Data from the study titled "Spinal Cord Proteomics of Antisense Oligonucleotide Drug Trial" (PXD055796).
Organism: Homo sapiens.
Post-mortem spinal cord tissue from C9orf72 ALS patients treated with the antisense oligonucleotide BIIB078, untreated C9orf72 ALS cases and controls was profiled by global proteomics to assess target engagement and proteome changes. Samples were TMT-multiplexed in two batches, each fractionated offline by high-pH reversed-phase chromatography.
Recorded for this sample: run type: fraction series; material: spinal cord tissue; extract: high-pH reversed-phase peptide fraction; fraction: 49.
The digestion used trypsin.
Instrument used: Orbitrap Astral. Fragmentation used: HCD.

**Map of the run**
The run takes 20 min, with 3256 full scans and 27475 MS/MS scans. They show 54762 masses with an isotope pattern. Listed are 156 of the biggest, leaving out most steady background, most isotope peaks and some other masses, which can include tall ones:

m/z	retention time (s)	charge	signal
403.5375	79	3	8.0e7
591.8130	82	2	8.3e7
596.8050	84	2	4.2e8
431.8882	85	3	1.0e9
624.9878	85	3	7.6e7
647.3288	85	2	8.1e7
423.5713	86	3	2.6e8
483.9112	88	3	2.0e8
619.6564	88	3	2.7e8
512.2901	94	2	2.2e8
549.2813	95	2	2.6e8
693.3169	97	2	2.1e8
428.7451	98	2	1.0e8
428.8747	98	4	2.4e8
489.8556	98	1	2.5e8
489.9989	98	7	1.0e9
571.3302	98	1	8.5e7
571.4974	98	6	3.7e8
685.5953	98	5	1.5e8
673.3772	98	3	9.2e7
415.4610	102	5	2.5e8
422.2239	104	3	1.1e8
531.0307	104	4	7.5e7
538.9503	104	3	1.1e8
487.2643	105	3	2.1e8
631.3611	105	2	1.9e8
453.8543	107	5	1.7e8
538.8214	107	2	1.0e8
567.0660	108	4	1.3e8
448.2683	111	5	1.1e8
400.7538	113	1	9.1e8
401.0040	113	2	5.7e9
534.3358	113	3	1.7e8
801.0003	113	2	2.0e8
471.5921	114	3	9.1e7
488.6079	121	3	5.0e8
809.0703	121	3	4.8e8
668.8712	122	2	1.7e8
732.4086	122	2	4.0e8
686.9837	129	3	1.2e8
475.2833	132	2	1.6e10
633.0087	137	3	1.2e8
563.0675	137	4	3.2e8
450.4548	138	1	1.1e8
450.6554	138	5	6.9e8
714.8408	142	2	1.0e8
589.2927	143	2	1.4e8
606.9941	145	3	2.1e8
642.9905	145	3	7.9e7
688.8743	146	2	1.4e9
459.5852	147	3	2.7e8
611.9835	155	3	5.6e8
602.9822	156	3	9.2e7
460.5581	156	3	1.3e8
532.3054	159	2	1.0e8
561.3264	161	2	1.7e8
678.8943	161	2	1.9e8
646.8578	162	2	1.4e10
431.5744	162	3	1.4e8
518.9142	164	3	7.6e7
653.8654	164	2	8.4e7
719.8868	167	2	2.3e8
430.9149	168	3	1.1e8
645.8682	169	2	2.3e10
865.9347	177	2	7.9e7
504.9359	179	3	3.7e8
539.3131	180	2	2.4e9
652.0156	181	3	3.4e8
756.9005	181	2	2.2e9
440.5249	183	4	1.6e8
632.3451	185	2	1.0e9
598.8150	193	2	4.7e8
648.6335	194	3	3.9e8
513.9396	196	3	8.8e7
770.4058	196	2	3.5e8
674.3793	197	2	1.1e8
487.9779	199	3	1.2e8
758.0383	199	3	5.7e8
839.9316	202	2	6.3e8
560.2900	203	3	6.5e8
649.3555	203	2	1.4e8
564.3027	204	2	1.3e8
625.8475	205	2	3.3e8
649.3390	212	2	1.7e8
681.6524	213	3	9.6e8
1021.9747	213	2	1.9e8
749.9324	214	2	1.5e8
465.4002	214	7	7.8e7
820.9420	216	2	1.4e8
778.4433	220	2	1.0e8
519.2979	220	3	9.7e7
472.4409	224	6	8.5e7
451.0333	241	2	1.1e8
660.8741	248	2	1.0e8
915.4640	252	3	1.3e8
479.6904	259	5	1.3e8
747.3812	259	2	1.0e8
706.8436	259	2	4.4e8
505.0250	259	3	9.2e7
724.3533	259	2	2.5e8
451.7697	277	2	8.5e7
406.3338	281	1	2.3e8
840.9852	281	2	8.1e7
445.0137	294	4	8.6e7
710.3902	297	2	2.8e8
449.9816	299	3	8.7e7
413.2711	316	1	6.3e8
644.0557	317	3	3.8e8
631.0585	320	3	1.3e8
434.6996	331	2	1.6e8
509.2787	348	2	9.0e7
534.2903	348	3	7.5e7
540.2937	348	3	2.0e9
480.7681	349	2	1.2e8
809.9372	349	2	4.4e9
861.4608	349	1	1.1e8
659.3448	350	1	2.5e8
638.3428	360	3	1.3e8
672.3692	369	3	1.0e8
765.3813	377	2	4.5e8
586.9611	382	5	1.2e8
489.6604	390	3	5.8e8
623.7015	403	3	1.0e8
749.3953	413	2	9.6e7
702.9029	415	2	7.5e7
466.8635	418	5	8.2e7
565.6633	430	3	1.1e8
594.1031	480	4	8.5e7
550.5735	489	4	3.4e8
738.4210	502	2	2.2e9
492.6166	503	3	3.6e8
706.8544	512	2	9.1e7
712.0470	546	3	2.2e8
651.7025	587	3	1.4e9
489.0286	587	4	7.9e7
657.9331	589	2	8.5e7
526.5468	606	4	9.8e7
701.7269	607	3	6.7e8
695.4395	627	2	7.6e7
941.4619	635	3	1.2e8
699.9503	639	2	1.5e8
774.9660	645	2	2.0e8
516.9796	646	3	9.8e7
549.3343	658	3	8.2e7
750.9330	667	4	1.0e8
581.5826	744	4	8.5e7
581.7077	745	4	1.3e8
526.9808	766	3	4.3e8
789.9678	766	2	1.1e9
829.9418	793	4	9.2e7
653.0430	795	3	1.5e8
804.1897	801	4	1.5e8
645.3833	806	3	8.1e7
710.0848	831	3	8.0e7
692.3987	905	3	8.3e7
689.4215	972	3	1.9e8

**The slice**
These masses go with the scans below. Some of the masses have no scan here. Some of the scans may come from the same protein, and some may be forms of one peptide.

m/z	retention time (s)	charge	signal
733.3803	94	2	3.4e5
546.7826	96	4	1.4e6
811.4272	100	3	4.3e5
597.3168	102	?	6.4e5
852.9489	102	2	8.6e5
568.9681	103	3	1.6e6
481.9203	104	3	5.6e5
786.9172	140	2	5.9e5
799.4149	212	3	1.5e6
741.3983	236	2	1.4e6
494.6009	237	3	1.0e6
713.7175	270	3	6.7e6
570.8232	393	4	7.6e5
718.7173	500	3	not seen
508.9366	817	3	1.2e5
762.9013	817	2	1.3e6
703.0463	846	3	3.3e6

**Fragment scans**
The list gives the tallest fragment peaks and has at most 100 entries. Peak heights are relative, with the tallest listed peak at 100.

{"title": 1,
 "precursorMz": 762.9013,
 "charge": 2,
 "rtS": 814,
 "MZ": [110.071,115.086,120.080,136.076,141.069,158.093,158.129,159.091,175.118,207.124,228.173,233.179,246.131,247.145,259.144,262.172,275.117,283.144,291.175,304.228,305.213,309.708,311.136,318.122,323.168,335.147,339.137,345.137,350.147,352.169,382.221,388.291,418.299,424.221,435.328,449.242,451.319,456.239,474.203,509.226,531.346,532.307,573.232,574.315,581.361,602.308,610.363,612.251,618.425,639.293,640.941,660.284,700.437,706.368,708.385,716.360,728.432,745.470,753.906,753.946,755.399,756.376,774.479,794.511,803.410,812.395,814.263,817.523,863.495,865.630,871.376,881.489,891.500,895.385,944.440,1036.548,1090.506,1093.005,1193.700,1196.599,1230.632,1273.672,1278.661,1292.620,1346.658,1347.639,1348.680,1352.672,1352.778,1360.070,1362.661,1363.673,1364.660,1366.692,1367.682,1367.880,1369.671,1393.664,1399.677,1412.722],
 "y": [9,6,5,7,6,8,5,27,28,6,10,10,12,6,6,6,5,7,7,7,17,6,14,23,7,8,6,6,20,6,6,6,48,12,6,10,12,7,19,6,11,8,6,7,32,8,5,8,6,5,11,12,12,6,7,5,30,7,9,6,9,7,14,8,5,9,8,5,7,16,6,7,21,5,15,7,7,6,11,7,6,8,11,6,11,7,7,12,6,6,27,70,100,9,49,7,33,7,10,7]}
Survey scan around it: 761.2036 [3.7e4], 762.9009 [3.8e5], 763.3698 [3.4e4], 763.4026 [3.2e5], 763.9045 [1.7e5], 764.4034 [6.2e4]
Explained peaks: {"175.118": "y1 +R", "335.147": "y2 +C[+57.0215]", "944.440": "y6", "418.299": "b1 +[+304.2071]-I", "581.361": "b2 +Y", "728.432": "b3 +F", "891.500": "b4 +Y", "158.093": "y1-NH3", "318.122": "y2-NH3", "700.437": "a3", "863.495": "a4", "753.906": "prec-H2O 2+", "474.203": "internal YFY", "660.284": "internal YFYW", "120.080": "imm. F", "136.076": "imm. Y", "159.091": "imm. W", "305.213": "cleaved tag"}
Best hit: [+304.2071]-IYFYWLC[+57.0215]R, 0.85; or [+304.2071]-IYFYWIC[+57.0215]R, 0.10
These differ only by I and L, which have the same mass.
Protein: NADPH oxidase 2 (CYBB, P04839) (or a close relative)

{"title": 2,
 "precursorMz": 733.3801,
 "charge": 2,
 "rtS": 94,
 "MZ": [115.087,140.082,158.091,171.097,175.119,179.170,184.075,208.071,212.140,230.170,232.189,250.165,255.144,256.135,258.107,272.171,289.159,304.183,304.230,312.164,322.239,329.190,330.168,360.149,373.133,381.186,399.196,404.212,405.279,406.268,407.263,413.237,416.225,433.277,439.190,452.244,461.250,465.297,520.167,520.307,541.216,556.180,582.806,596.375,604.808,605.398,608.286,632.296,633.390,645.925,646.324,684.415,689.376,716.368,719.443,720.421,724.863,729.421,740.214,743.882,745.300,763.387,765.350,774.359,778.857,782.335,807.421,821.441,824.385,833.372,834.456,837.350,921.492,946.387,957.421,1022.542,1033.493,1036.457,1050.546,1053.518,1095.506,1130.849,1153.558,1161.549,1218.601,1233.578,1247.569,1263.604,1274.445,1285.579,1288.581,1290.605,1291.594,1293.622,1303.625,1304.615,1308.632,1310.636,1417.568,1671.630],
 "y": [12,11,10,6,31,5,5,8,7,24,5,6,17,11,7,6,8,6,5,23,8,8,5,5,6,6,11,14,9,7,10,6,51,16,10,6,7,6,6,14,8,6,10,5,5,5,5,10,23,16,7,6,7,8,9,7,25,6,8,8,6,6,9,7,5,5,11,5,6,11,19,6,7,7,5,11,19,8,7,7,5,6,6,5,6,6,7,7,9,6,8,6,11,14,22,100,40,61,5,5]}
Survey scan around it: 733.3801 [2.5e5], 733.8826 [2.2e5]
Explained peaks: {"175.119": "y1 +R", "272.171": "y2 +P", "329.190": "y3 +G", "416.225": "y4 +S", "632.296": "y6 +SE", "833.372": "y8 +SN", "1033.493": "y10 +SI", "433.277": "b1 +[+304.2071]-Q", "520.307": "b2 +S", "633.390": "b3 +I", "720.421": "b4 +S", "834.456": "b5 +N", "921.492": "b6 +S", "1050.546": "b7 +E", "158.091": "y1-NH3", "255.144": "y2-NH3", "312.164": "y3-NH3", "399.196": "y4-NH3", "405.279": "a1", "605.398": "a3", "1022.542": "a7", "724.863": "prec-NH3 2+"}
Best hit: [+304.2071]-QSISNSESGPR, 0.99
Protein: NADPH oxidase 2 (CYBB, P04839)

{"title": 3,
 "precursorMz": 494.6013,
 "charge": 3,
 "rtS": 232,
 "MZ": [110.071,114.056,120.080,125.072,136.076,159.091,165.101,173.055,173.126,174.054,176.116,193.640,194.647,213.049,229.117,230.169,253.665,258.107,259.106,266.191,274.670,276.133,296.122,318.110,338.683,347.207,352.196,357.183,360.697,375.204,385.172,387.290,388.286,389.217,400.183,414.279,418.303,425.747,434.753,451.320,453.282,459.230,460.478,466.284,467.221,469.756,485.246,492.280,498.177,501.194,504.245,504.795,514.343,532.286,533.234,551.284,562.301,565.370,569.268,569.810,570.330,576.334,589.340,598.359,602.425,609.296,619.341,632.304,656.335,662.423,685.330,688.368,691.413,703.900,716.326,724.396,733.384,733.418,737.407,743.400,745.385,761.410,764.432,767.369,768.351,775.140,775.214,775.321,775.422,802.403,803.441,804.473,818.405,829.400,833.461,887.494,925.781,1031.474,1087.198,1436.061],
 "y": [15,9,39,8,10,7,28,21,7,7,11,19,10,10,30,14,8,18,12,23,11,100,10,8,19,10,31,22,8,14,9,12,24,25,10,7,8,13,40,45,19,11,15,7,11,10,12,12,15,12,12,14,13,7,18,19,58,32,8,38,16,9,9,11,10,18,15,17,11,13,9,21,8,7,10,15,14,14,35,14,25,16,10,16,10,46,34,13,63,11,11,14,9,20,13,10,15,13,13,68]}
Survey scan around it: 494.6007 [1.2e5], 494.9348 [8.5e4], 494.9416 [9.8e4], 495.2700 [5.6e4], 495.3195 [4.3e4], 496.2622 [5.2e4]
Explained peaks: {"451.320": "y1 +K[+304.2071]", "565.370": "y2 +N", "737.407": "y4 +GD", "425.747": "y5 2+ +I", "276.133": "b2 +FQ", "375.204": "b3 +V", "504.245": "b4 +E", "632.304": "b5 +Q", "745.385": "b6 +I", "802.403": "b7 +G", "1031.474": "b9 +DN", "274.670": "y2-NH3 2+", "360.697": "y4-NH3 2+", "833.461": "y5-NH3", "259.106": "b2-NH3", "347.207": "a3", "400.183": "internal IGDN", "120.080": "imm. F"}
Best hit: FQVEQIGDNK[+304.2071], 0.99
Protein: Dystonin (DST, Q03001)

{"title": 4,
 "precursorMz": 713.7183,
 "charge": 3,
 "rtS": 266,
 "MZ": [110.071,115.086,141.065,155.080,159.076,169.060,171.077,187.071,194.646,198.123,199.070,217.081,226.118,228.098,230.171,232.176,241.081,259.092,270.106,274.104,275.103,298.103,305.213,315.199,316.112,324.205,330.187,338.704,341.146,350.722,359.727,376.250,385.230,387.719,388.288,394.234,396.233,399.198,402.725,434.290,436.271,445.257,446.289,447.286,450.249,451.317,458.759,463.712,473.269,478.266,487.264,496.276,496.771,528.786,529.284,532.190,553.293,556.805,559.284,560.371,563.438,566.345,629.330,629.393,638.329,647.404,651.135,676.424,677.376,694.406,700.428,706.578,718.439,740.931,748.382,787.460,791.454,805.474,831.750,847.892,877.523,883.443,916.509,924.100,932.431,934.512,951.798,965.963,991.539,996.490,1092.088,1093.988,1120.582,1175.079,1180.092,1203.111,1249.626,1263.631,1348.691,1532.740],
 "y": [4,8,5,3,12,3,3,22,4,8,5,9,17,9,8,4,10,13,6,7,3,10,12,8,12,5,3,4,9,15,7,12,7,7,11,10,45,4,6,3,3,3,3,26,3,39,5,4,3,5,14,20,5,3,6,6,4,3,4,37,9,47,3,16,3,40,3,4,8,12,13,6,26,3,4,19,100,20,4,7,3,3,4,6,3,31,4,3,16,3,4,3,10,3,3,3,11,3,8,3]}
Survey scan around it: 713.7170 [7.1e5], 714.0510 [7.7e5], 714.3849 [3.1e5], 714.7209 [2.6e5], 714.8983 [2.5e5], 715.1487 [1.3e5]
Explained peaks: {"451.317": "y1 +K[+304.2071]", "566.345": "y2 +D", "694.406": "y3 +Q", "791.454": "y4 +P", "396.233": "y4 2+", "376.250": "b1 +[+304.2071]-A", "447.286": "b2 +A", "560.371": "b3 +L", "647.404": "b4 +S", "718.439": "b5 +A", "805.474": "b6 +S", "934.512": "b7 +E", "991.539": "b8 +G", "1120.582": "b9 +E", "1249.626": "b10 +E", "1348.691": "b11 +V", "434.290": "y1-NH3", "677.376": "y3-NH3", "338.704": "y3-H2O 2+", "387.719": "y4-NH3 2+", "629.393": "b4-H2O", "700.428": "b5-H2O", "787.460": "b6-H2O", "916.509": "b7-H2O", "141.065": "internal SA-H2O", "159.076": "internal SA", "169.060": "internal EG-H2O", "187.071": "internal EG", "198.123": "internal PQ-CO", "199.070": "internal SE-H2O", "217.081": "internal SE", "226.118": "internal PQ", "241.081": "internal EE-H2O", "259.092": "internal EE", "274.104": "internal SEG", "298.103": "internal EGE-H2O", "316.112": "internal EGE", "341.146": "internal PQD", "305.213": "cleaved tag"}
Best hit: [+304.2071]-AALSASEGEEVPQDK[+304.2071], 0.99
Protein: Apoptosis-inducing factor 1, mitochondrial (AIFM1, O95831)

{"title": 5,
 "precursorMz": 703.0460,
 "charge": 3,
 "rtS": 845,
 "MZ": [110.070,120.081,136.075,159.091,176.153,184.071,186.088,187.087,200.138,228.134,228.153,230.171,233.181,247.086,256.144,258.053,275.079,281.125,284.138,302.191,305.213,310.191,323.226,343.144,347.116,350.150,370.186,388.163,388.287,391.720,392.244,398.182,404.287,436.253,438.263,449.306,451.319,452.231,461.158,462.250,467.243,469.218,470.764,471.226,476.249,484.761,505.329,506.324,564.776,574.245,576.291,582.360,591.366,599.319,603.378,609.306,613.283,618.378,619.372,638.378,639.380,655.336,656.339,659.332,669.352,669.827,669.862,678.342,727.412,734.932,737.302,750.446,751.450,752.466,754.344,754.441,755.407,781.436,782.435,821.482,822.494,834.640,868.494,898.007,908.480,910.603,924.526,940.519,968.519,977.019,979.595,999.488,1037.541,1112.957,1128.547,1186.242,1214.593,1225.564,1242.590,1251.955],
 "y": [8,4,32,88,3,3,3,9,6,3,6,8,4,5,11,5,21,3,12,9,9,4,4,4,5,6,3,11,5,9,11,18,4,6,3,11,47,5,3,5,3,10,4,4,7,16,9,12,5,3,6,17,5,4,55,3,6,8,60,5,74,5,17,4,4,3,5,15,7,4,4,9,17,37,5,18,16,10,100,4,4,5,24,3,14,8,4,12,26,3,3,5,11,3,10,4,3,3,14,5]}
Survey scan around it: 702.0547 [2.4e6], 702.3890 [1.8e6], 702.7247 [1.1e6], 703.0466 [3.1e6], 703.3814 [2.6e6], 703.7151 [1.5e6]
Explained peaks: {"451.319": "y1 +K[+304.2071]", "582.360": "y2 +M", "639.380": "y3 +G", "752.466": "y4 +L", "979.595": "y6 +NL", "392.244": "b1 +[+304.2071]-S", "505.329": "b2 +L", "619.372": "b3 +N", "782.435": "b4 +Y", "968.519": "b5 +W", "1128.547": "b6 +C[+57.0215]", "1242.590": "b7 +N", "1225.564": "b7-NH3", "754.441": "a4", "940.519": "a5", "1214.593": "a7", "200.138": "internal LN-CO", "228.134": "internal LN", "247.086": "internal C[+57.0215]N-CO", "275.079": "internal C[+57.0215]N", "347.116": "internal WC[+57.0215]", "350.150": "internal YW", "388.163": "internal C[+57.0215]NL", "461.158": "internal WC[+57.0215]N", "574.245": "internal WC[+57.0215]NL", "136.075": "imm. Y", "159.091": "imm. W", "305.213": "cleaved tag"}
Best hit: [+304.2071]-SLNYWC[+57.0215]NLLGMK[+304.2071], 0.99
Protein: Glyoxalase domain-containing protein 4 (GLOD4, Q9HC38)

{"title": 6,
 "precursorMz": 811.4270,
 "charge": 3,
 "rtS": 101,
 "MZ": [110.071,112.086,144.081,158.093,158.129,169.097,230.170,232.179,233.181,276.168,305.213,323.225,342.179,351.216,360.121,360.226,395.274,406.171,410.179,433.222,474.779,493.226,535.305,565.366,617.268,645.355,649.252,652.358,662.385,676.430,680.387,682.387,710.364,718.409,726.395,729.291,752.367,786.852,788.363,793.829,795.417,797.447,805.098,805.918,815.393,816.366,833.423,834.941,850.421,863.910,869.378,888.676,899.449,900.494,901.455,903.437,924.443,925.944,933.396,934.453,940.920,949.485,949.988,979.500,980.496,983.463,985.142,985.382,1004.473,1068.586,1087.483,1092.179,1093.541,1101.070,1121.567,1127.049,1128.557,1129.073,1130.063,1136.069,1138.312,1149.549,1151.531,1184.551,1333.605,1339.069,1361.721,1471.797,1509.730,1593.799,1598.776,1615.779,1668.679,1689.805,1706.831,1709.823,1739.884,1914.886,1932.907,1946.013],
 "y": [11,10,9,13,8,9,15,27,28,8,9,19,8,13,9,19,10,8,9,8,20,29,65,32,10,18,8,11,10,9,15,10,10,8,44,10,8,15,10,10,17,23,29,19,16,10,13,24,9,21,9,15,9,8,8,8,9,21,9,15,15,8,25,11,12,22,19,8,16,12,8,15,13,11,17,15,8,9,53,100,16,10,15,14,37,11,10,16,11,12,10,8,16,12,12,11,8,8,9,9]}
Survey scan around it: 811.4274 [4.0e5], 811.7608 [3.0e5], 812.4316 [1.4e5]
Explained peaks: {"565.366": "y3 +GGK[+304.2071]", "680.387": "y4 +D", "795.417": "y5 +N[+0.9840]", "1471.797": "y8 +EDK[+304.2071]", "949.485": "y12 2+", "535.305": "b2 +[+304.2071]-TE", "833.423": "b5 +PNS", "934.453": "b11 2+", "662.385": "y4-H2O", "834.941": "y10-H2O 2+", "925.944": "b11-NH3 2+", "305.213": "cleaved tag"}
Best hit: [+304.2071]-TEPNSQEDK[+304.2071]N[+0.9840]DGGK[+304.2071], 0.65
Protein: Isoform 3 of LIM and calponin homology domains-containing protein 1 (LIMCH1, Q9UPQ0-3) (or a close relative), if the peptide is right

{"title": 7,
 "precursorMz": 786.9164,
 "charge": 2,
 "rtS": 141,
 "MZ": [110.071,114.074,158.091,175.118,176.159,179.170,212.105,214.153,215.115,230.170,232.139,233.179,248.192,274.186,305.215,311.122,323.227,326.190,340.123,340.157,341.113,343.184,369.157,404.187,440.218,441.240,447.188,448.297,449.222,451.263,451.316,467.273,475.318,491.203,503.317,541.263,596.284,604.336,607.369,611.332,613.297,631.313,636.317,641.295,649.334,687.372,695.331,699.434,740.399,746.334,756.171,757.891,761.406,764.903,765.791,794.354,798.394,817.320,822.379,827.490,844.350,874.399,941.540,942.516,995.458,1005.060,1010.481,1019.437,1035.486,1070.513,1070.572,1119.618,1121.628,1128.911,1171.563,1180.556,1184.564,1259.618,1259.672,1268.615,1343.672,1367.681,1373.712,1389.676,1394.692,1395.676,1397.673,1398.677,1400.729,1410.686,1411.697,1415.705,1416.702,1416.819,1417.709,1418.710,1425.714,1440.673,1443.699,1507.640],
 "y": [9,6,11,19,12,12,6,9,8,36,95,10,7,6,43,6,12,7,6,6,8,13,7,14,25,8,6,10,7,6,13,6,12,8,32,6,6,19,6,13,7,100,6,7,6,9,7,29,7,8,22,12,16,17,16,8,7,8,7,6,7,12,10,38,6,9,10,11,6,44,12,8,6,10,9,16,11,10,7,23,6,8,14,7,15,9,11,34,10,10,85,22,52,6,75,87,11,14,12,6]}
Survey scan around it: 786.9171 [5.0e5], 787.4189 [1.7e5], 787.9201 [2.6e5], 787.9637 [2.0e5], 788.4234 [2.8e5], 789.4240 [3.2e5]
Explained peaks: {"175.118": "y1 +R", "232.139": "y2 +G", "404.187": "y4 +GD", "631.313": "y6 +VQ", "746.334": "y7 +D", "874.399": "y8 +Q", "1070.513": "y10 +PV", "1171.563": "y11 +T", "503.317": "b2 +[+304.2071]-PT", "699.434": "b4 +PV", "827.490": "b5 +Q", "942.516": "b6 +D", "158.091": "y1-NH3", "215.115": "y2-NH3", "613.297": "y6-H2O", "475.318": "a2", "305.215": "cleaved tag"}
Best hit: [+304.2071]-PTPVQDVQGDGR, 0.99
Protein: Platelet-activating factor acetylhydrolase IB subunit alpha1 (PAFAH1B3, Q15102)

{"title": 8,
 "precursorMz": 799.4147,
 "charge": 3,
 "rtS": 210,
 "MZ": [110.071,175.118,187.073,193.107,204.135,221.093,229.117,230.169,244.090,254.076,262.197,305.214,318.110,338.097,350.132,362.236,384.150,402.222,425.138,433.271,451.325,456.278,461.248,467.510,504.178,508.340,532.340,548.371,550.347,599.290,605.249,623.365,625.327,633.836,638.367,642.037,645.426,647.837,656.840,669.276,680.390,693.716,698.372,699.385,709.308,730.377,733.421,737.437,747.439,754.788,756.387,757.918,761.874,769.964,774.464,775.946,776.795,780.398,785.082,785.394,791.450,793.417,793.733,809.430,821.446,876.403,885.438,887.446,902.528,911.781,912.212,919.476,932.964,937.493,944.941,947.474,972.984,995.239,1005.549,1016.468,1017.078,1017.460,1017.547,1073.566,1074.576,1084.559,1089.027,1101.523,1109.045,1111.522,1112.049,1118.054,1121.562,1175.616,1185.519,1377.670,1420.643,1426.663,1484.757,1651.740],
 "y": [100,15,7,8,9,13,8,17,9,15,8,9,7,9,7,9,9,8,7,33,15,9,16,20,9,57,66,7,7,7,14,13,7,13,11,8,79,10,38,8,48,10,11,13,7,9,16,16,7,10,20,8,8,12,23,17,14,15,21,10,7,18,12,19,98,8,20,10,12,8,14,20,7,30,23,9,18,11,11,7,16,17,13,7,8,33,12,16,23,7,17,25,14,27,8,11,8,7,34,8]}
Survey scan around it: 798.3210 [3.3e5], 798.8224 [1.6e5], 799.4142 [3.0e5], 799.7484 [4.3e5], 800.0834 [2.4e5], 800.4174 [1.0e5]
Explained peaks: {"451.325": "y1 +K[+304.2071]", "508.340": "y2 +G", "623.365": "y3 +D", "680.390": "y4 +G", "809.430": "y5 +E", "937.493": "y6 +Q", "1084.559": "y7 +F", "876.403": "y13 2+", "932.964": "y14 2+ +I", "433.271": "b1 +[+304.2071]-Q", "532.340": "b2 +V", "645.426": "b3 +I", "774.464": "b4 +E", "902.528": "b5 +Q", "1017.547": "b6 +N[+0.9840]", "1074.576": "b7 +G", "1175.616": "b8 +T", "656.840": "b9 2+ +H", "730.377": "b10 2+ +F", "887.446": "b13 2+ +QEG", "944.941": "b14 2+ +D", "919.476": "y6-H2O", "647.837": "b9-H2O 2+", "785.394": "b11-H2O 2+", "793.417": "prec-H2O 3+", "793.733": "prec-NH3 3+", "244.090": "internal QN[+0.9840]", "110.071": "imm. H", "305.214": "cleaved tag"}
Best hit: [+304.2071]-QVIEQN[+0.9840]GTHFQEGDGK[+304.2071], 0.99
Protein: Dystonin (DST, Q03001)

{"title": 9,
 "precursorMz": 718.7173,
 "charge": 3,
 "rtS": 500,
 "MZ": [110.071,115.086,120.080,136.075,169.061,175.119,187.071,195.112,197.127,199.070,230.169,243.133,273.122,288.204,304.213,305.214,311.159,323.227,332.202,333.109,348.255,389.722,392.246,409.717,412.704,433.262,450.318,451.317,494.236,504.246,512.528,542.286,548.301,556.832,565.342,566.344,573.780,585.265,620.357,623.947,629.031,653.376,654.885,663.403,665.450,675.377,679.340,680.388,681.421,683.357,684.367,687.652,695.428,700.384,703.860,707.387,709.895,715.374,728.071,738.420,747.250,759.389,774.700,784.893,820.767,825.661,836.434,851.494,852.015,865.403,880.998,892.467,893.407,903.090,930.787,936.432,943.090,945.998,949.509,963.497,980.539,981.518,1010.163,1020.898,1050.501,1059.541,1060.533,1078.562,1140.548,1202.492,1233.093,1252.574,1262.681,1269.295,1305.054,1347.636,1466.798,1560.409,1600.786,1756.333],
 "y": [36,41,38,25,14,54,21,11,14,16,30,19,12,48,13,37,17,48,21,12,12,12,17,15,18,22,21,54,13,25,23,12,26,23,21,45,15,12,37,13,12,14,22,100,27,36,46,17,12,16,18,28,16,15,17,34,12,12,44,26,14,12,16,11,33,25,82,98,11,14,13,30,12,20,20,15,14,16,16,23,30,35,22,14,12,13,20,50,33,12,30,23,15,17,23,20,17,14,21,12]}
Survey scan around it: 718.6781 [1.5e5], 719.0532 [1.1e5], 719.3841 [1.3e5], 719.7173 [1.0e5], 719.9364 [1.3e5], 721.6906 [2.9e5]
Explained peaks: {"451.317": "y1 +K[+304.2071]", "566.344": "y2 +D", "663.403": "y3 +P", "332.202": "y3 2+", "389.722": "y4 2+ +D", "892.467": "y5 +N", "963.497": "y6 +A", "392.246": "b1 +[+304.2071]-S", "620.357": "b3 +LD", "707.387": "b4 +S", "836.434": "b5 +E", "949.509": "b6 +L", "1078.562": "b7 +E", "1262.681": "b9 +IA", "715.374": "y10-H2O 2+", "759.389": "y11-NH3 2+", "1060.533": "b7-H2O", "305.214": "cleaved tag"}
Best hit: [+304.2071]-SLDSELEIANDPDK[+304.2071], 0.99
Protein: Dystonin (DST, Q03001)

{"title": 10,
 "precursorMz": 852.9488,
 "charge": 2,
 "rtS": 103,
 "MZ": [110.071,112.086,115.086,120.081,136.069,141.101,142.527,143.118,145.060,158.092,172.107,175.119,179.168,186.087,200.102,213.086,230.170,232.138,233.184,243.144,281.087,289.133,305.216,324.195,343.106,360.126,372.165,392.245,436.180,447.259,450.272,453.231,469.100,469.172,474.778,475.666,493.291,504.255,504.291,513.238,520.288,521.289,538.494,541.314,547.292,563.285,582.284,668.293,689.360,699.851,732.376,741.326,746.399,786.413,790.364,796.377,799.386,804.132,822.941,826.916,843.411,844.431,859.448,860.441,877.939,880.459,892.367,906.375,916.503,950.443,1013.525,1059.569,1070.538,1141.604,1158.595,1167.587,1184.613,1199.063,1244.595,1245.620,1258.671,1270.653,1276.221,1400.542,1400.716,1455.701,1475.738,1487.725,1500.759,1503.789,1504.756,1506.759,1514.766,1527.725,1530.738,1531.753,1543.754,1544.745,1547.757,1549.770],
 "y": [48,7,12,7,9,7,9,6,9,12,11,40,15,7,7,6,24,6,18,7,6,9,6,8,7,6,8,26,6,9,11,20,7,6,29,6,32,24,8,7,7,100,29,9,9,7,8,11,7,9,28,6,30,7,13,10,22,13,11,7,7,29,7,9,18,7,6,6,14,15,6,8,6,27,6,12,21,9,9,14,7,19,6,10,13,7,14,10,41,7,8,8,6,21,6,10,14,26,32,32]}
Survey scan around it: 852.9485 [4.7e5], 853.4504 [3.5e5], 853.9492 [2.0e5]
Explained peaks: {"175.119": "y1 +R", "547.292": "y5", "732.376": "y8 +GGA", "1184.613": "y12", "392.245": "b1 +[+304.2071]-S", "521.289": "b2 +E", "746.399": "b4 +PQ", "860.441": "b5 +N", "1158.595": "b9", "158.092": "y1-NH3", "1167.587": "y12-NH3", "843.411": "b5-NH3", "1013.525": "b7-NH3", "1070.538": "b8-NH3", "493.291": "a2", "844.431": "prec-NH3 2+", "186.087": "internal GGA", "200.102": "internal GAA", "112.086": "imm. R-NH3", "305.216": "cleaved tag"}
Best hit: [+304.2071]-SEPQNLGGAAGR[+0.9840]SR, 0.90
Protein: Ras-related protein Rab-5B (RAB5B, P61020)

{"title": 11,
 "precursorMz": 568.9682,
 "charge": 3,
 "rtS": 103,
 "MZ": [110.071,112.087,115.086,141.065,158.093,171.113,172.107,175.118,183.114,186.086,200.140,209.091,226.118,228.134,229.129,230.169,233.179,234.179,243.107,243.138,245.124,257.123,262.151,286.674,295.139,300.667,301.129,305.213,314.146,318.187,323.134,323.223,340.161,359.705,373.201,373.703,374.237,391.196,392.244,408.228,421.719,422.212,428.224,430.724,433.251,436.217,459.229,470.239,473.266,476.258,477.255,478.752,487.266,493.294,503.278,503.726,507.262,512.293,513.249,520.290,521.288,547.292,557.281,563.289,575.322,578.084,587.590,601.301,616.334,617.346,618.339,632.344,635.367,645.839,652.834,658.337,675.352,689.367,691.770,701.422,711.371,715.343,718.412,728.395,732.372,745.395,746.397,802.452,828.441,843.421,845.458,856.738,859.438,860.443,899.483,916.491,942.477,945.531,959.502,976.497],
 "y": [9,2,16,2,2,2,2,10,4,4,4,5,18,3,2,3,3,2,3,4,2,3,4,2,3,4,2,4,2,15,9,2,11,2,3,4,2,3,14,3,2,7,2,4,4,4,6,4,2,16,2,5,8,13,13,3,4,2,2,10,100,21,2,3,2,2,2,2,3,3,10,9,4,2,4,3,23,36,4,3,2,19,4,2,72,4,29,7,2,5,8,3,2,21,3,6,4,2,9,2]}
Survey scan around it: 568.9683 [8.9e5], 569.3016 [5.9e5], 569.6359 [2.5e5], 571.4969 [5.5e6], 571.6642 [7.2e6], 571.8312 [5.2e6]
Same neutral mass as scan 10, in a different charge state and at about the same time. Recurring here: that scan's b1, b2, b4, b5, y1, y5 and y8.
Explained peaks: {"175.118": "y1 +R", "262.151": "y2 +S", "476.258": "y4 +GR[+0.9840]", "547.292": "y5 +A", "675.352": "y7 +GA", "732.372": "y8 +G", "845.458": "y9 +L", "959.502": "y10 +N", "392.244": "b1 +[+304.2071]-S", "521.288": "b2 +E", "618.339": "b3 +P", "746.397": "b4 +Q", "860.443": "b5 +N", "158.093": "y1-NH3", "245.124": "y2-NH3", "459.229": "y4-NH3", "601.301": "y6-NH3", "300.667": "y6-H2O 2+", "715.343": "y8-NH3", "828.441": "y9-NH3", "942.477": "y10-NH3", "503.278": "b2-H2O", "728.395": "b4-H2O", "843.421": "b5-NH3", "493.294": "a2", "563.289": "prec-NH3 3+", "171.113": "internal LG", "186.086": "internal GGA", "200.140": "internal NL-CO", "226.118": "internal PQ", "228.134": "internal NL", "243.107": "internal QN", "257.123": "internal GGAA", "340.161": "internal PQN", "112.087": "imm. R-NH3", "305.213": "cleaved tag"}
Best hit: [+304.2071]-SEPQNLGGAAGR[+0.9840]SR, 0.90
Protein: Ras-related protein Rab-5B (RAB5B, P61020)

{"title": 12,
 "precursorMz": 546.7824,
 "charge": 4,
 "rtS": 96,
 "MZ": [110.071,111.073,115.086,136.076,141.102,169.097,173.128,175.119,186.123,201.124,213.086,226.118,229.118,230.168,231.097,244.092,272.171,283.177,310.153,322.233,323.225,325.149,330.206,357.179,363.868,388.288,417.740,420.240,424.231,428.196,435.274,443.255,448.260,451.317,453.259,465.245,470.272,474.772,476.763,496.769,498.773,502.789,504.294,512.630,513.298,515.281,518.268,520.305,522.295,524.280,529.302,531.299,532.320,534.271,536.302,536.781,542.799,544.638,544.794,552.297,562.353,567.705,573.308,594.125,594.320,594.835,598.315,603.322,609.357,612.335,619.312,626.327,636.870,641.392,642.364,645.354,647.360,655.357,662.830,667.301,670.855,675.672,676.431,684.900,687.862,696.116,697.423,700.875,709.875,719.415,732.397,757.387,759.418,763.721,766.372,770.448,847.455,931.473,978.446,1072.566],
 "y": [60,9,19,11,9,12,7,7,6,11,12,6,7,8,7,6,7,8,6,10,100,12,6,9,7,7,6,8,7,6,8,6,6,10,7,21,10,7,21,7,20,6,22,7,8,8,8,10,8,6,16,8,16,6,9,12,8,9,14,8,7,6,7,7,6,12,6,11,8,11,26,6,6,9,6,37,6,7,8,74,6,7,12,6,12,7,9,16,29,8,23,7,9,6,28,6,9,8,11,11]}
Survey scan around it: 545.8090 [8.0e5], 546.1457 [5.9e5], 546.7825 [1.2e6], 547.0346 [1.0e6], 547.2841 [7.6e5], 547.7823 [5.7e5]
Explained peaks: {"175.119": "y1 +R", "272.171": "y2 +P", "470.272": "y4 +PT", "496.769": "y8 2+", "363.868": "y9 3+ +P", "594.835": "y10 2+ +V", "645.354": "y11 2+ +T", "709.875": "y12 2+ +E", "759.418": "y13 2+ +V", "465.245": "b1 +[+304.2071]-C[+57.0215]", "667.301": "b3 +SD", "766.372": "b4 +V", "847.455": "y7-NH3", "424.231": "y7-NH3 2+", "1072.566": "y9-NH3", "536.781": "y9-NH3 2+", "700.875": "y12-H2O 2+", "534.271": "b2-H2O", "978.446": "b6-H2O", "524.280": "a2", "110.071": "imm. H", "111.073": "imm. H isotope"}
Best hit: [+304.2071]-C[+57.0215]SDVETVPQTHRPTPR, 0.99
Protein: Dystonin (DST, Q03001)

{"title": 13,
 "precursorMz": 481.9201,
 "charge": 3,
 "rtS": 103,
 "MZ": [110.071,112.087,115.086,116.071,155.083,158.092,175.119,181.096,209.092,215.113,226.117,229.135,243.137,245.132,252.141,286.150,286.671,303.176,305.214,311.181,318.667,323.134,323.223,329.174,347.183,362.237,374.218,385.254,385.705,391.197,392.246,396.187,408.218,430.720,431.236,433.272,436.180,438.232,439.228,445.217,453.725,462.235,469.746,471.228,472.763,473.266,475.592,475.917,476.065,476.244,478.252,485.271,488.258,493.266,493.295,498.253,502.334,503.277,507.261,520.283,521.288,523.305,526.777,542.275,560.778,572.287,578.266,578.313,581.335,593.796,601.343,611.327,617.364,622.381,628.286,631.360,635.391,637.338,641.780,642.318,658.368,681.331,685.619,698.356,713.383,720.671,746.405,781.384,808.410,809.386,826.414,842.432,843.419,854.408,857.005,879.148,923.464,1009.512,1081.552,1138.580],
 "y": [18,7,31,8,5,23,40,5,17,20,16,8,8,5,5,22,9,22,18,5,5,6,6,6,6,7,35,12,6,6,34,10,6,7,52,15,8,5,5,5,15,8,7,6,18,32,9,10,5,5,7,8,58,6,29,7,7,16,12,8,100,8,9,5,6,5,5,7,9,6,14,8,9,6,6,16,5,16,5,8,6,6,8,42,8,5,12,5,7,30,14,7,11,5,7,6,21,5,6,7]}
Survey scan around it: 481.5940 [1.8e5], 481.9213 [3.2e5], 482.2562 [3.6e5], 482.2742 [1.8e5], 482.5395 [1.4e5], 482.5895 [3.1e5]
Against scan 11, this peptide measures about 261.14 Da lighter. The peaks in common include scan 11's b1, b2, b4 and y1. Shifted by that mass: scan 11's y10 to 698.356 (y8 here).
Explained peaks: {"175.119": "y1 +R", "303.176": "y3 +AG", "374.218": "y4 +A", "431.236": "y5 +G", "488.258": "y6 +G", "601.343": "y7 +L", "698.356": "y8 +N[-17.0265]", "826.414": "y9 +Q", "923.464": "y10 +P", "462.235": "y10 2+", "392.246": "b1 +[+304.2071]-S", "521.288": "b2 +E", "746.405": "b4 +PQ", "843.419": "b5 +N[-17.0265]", "158.092": "y1-NH3", "215.113": "y2-NH3", "286.150": "y3-NH3", "471.228": "y6-NH3", "681.331": "y8-NH3", "809.386": "y9-NH3", "453.725": "y10-NH3 2+", "503.277": "b2-H2O", "493.295": "a2", "475.917": "prec-H2O 3+", "476.244": "prec-NH3 3+", "226.117": "internal PQ", "323.134": "internal PQN[-17.0265]", "396.187": "internal QN[-17.0265]LG", "112.087": "imm. R-NH3", "305.214": "cleaved tag"}
Best hit: [+304.2071]-SEPQN[-17.0265]LGGAAGR, 0.90
Protein: Ras-related protein Rab-5B (RAB5B, P61020)

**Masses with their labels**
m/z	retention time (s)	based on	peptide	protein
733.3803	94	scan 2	[+304.2071]-QSISNSESGPR	CYBB
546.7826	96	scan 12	[+304.2071]-C[+57.0215]SDVETVPQTHRPTPR	DST
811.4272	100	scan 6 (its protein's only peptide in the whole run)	[+304.2071]-TEPNSQEDK[+304.2071]N[+0.9840]DGGK[+304.2071] (uncertain)	LIMCH1 (or a close relative), if the peptide is right (rests on one peptide)
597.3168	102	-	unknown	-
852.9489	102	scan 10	[+304.2071]-SEPQNLGGAAGR[+0.9840]SR	RAB5B
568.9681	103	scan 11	[+304.2071]-SEPQNLGGAAGR[+0.9840]SR	RAB5B
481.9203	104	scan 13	[+304.2071]-SEPQN[-17.0265]LGGAAGR	RAB5B
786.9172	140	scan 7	[+304.2071]-PTPVQDVQGDGR	PAFAH1B3
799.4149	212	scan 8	[+304.2071]-QVIEQN[+0.9840]GTHFQEGDGK[+304.2071]	DST
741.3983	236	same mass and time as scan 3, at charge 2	FQVEQIGDNK[+304.2071]	DST
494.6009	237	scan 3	FQVEQIGDNK[+304.2071]	DST
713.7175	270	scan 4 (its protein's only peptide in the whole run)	[+304.2071]-AALSASEGEEVPQDK[+304.2071]	AIFM1 (rests on one peptide)
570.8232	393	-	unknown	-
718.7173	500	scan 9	[+304.2071]-SLDSELEIANDPDK[+304.2071]	DST
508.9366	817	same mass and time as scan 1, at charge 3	[+304.2071]-IYFYWLC[+57.0215]R	CYBB (or a close relative)
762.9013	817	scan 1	[+304.2071]-IYFYWLC[+57.0215]R	CYBB (or a close relative)
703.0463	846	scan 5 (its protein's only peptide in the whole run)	[+304.2071]-SLNYWC[+57.0215]NLLGMK[+304.2071]	GLOD4 (rests on one peptide)

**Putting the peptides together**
- Scans 1 and 2: 2 peptides of NADPH oxidase 2 (CYBB, P04839). These scans cover residues 439-446 and 549-559 of its 570 residues. 1 of the peptides could also come from a close relative.
- Scans 3, 8, 9 and 12: 4 peptides of Dystonin (DST, Q03001). These scans cover residues 3802-3817, 6726-6739, 7295-7304 and 7524-7539 of its 7570 residues.
- Scans 10, 11 and 13: 2 peptides of Ras-related protein Rab-5B (RAB5B, P61020). These scans cover residues 184-197 of its 215 residues.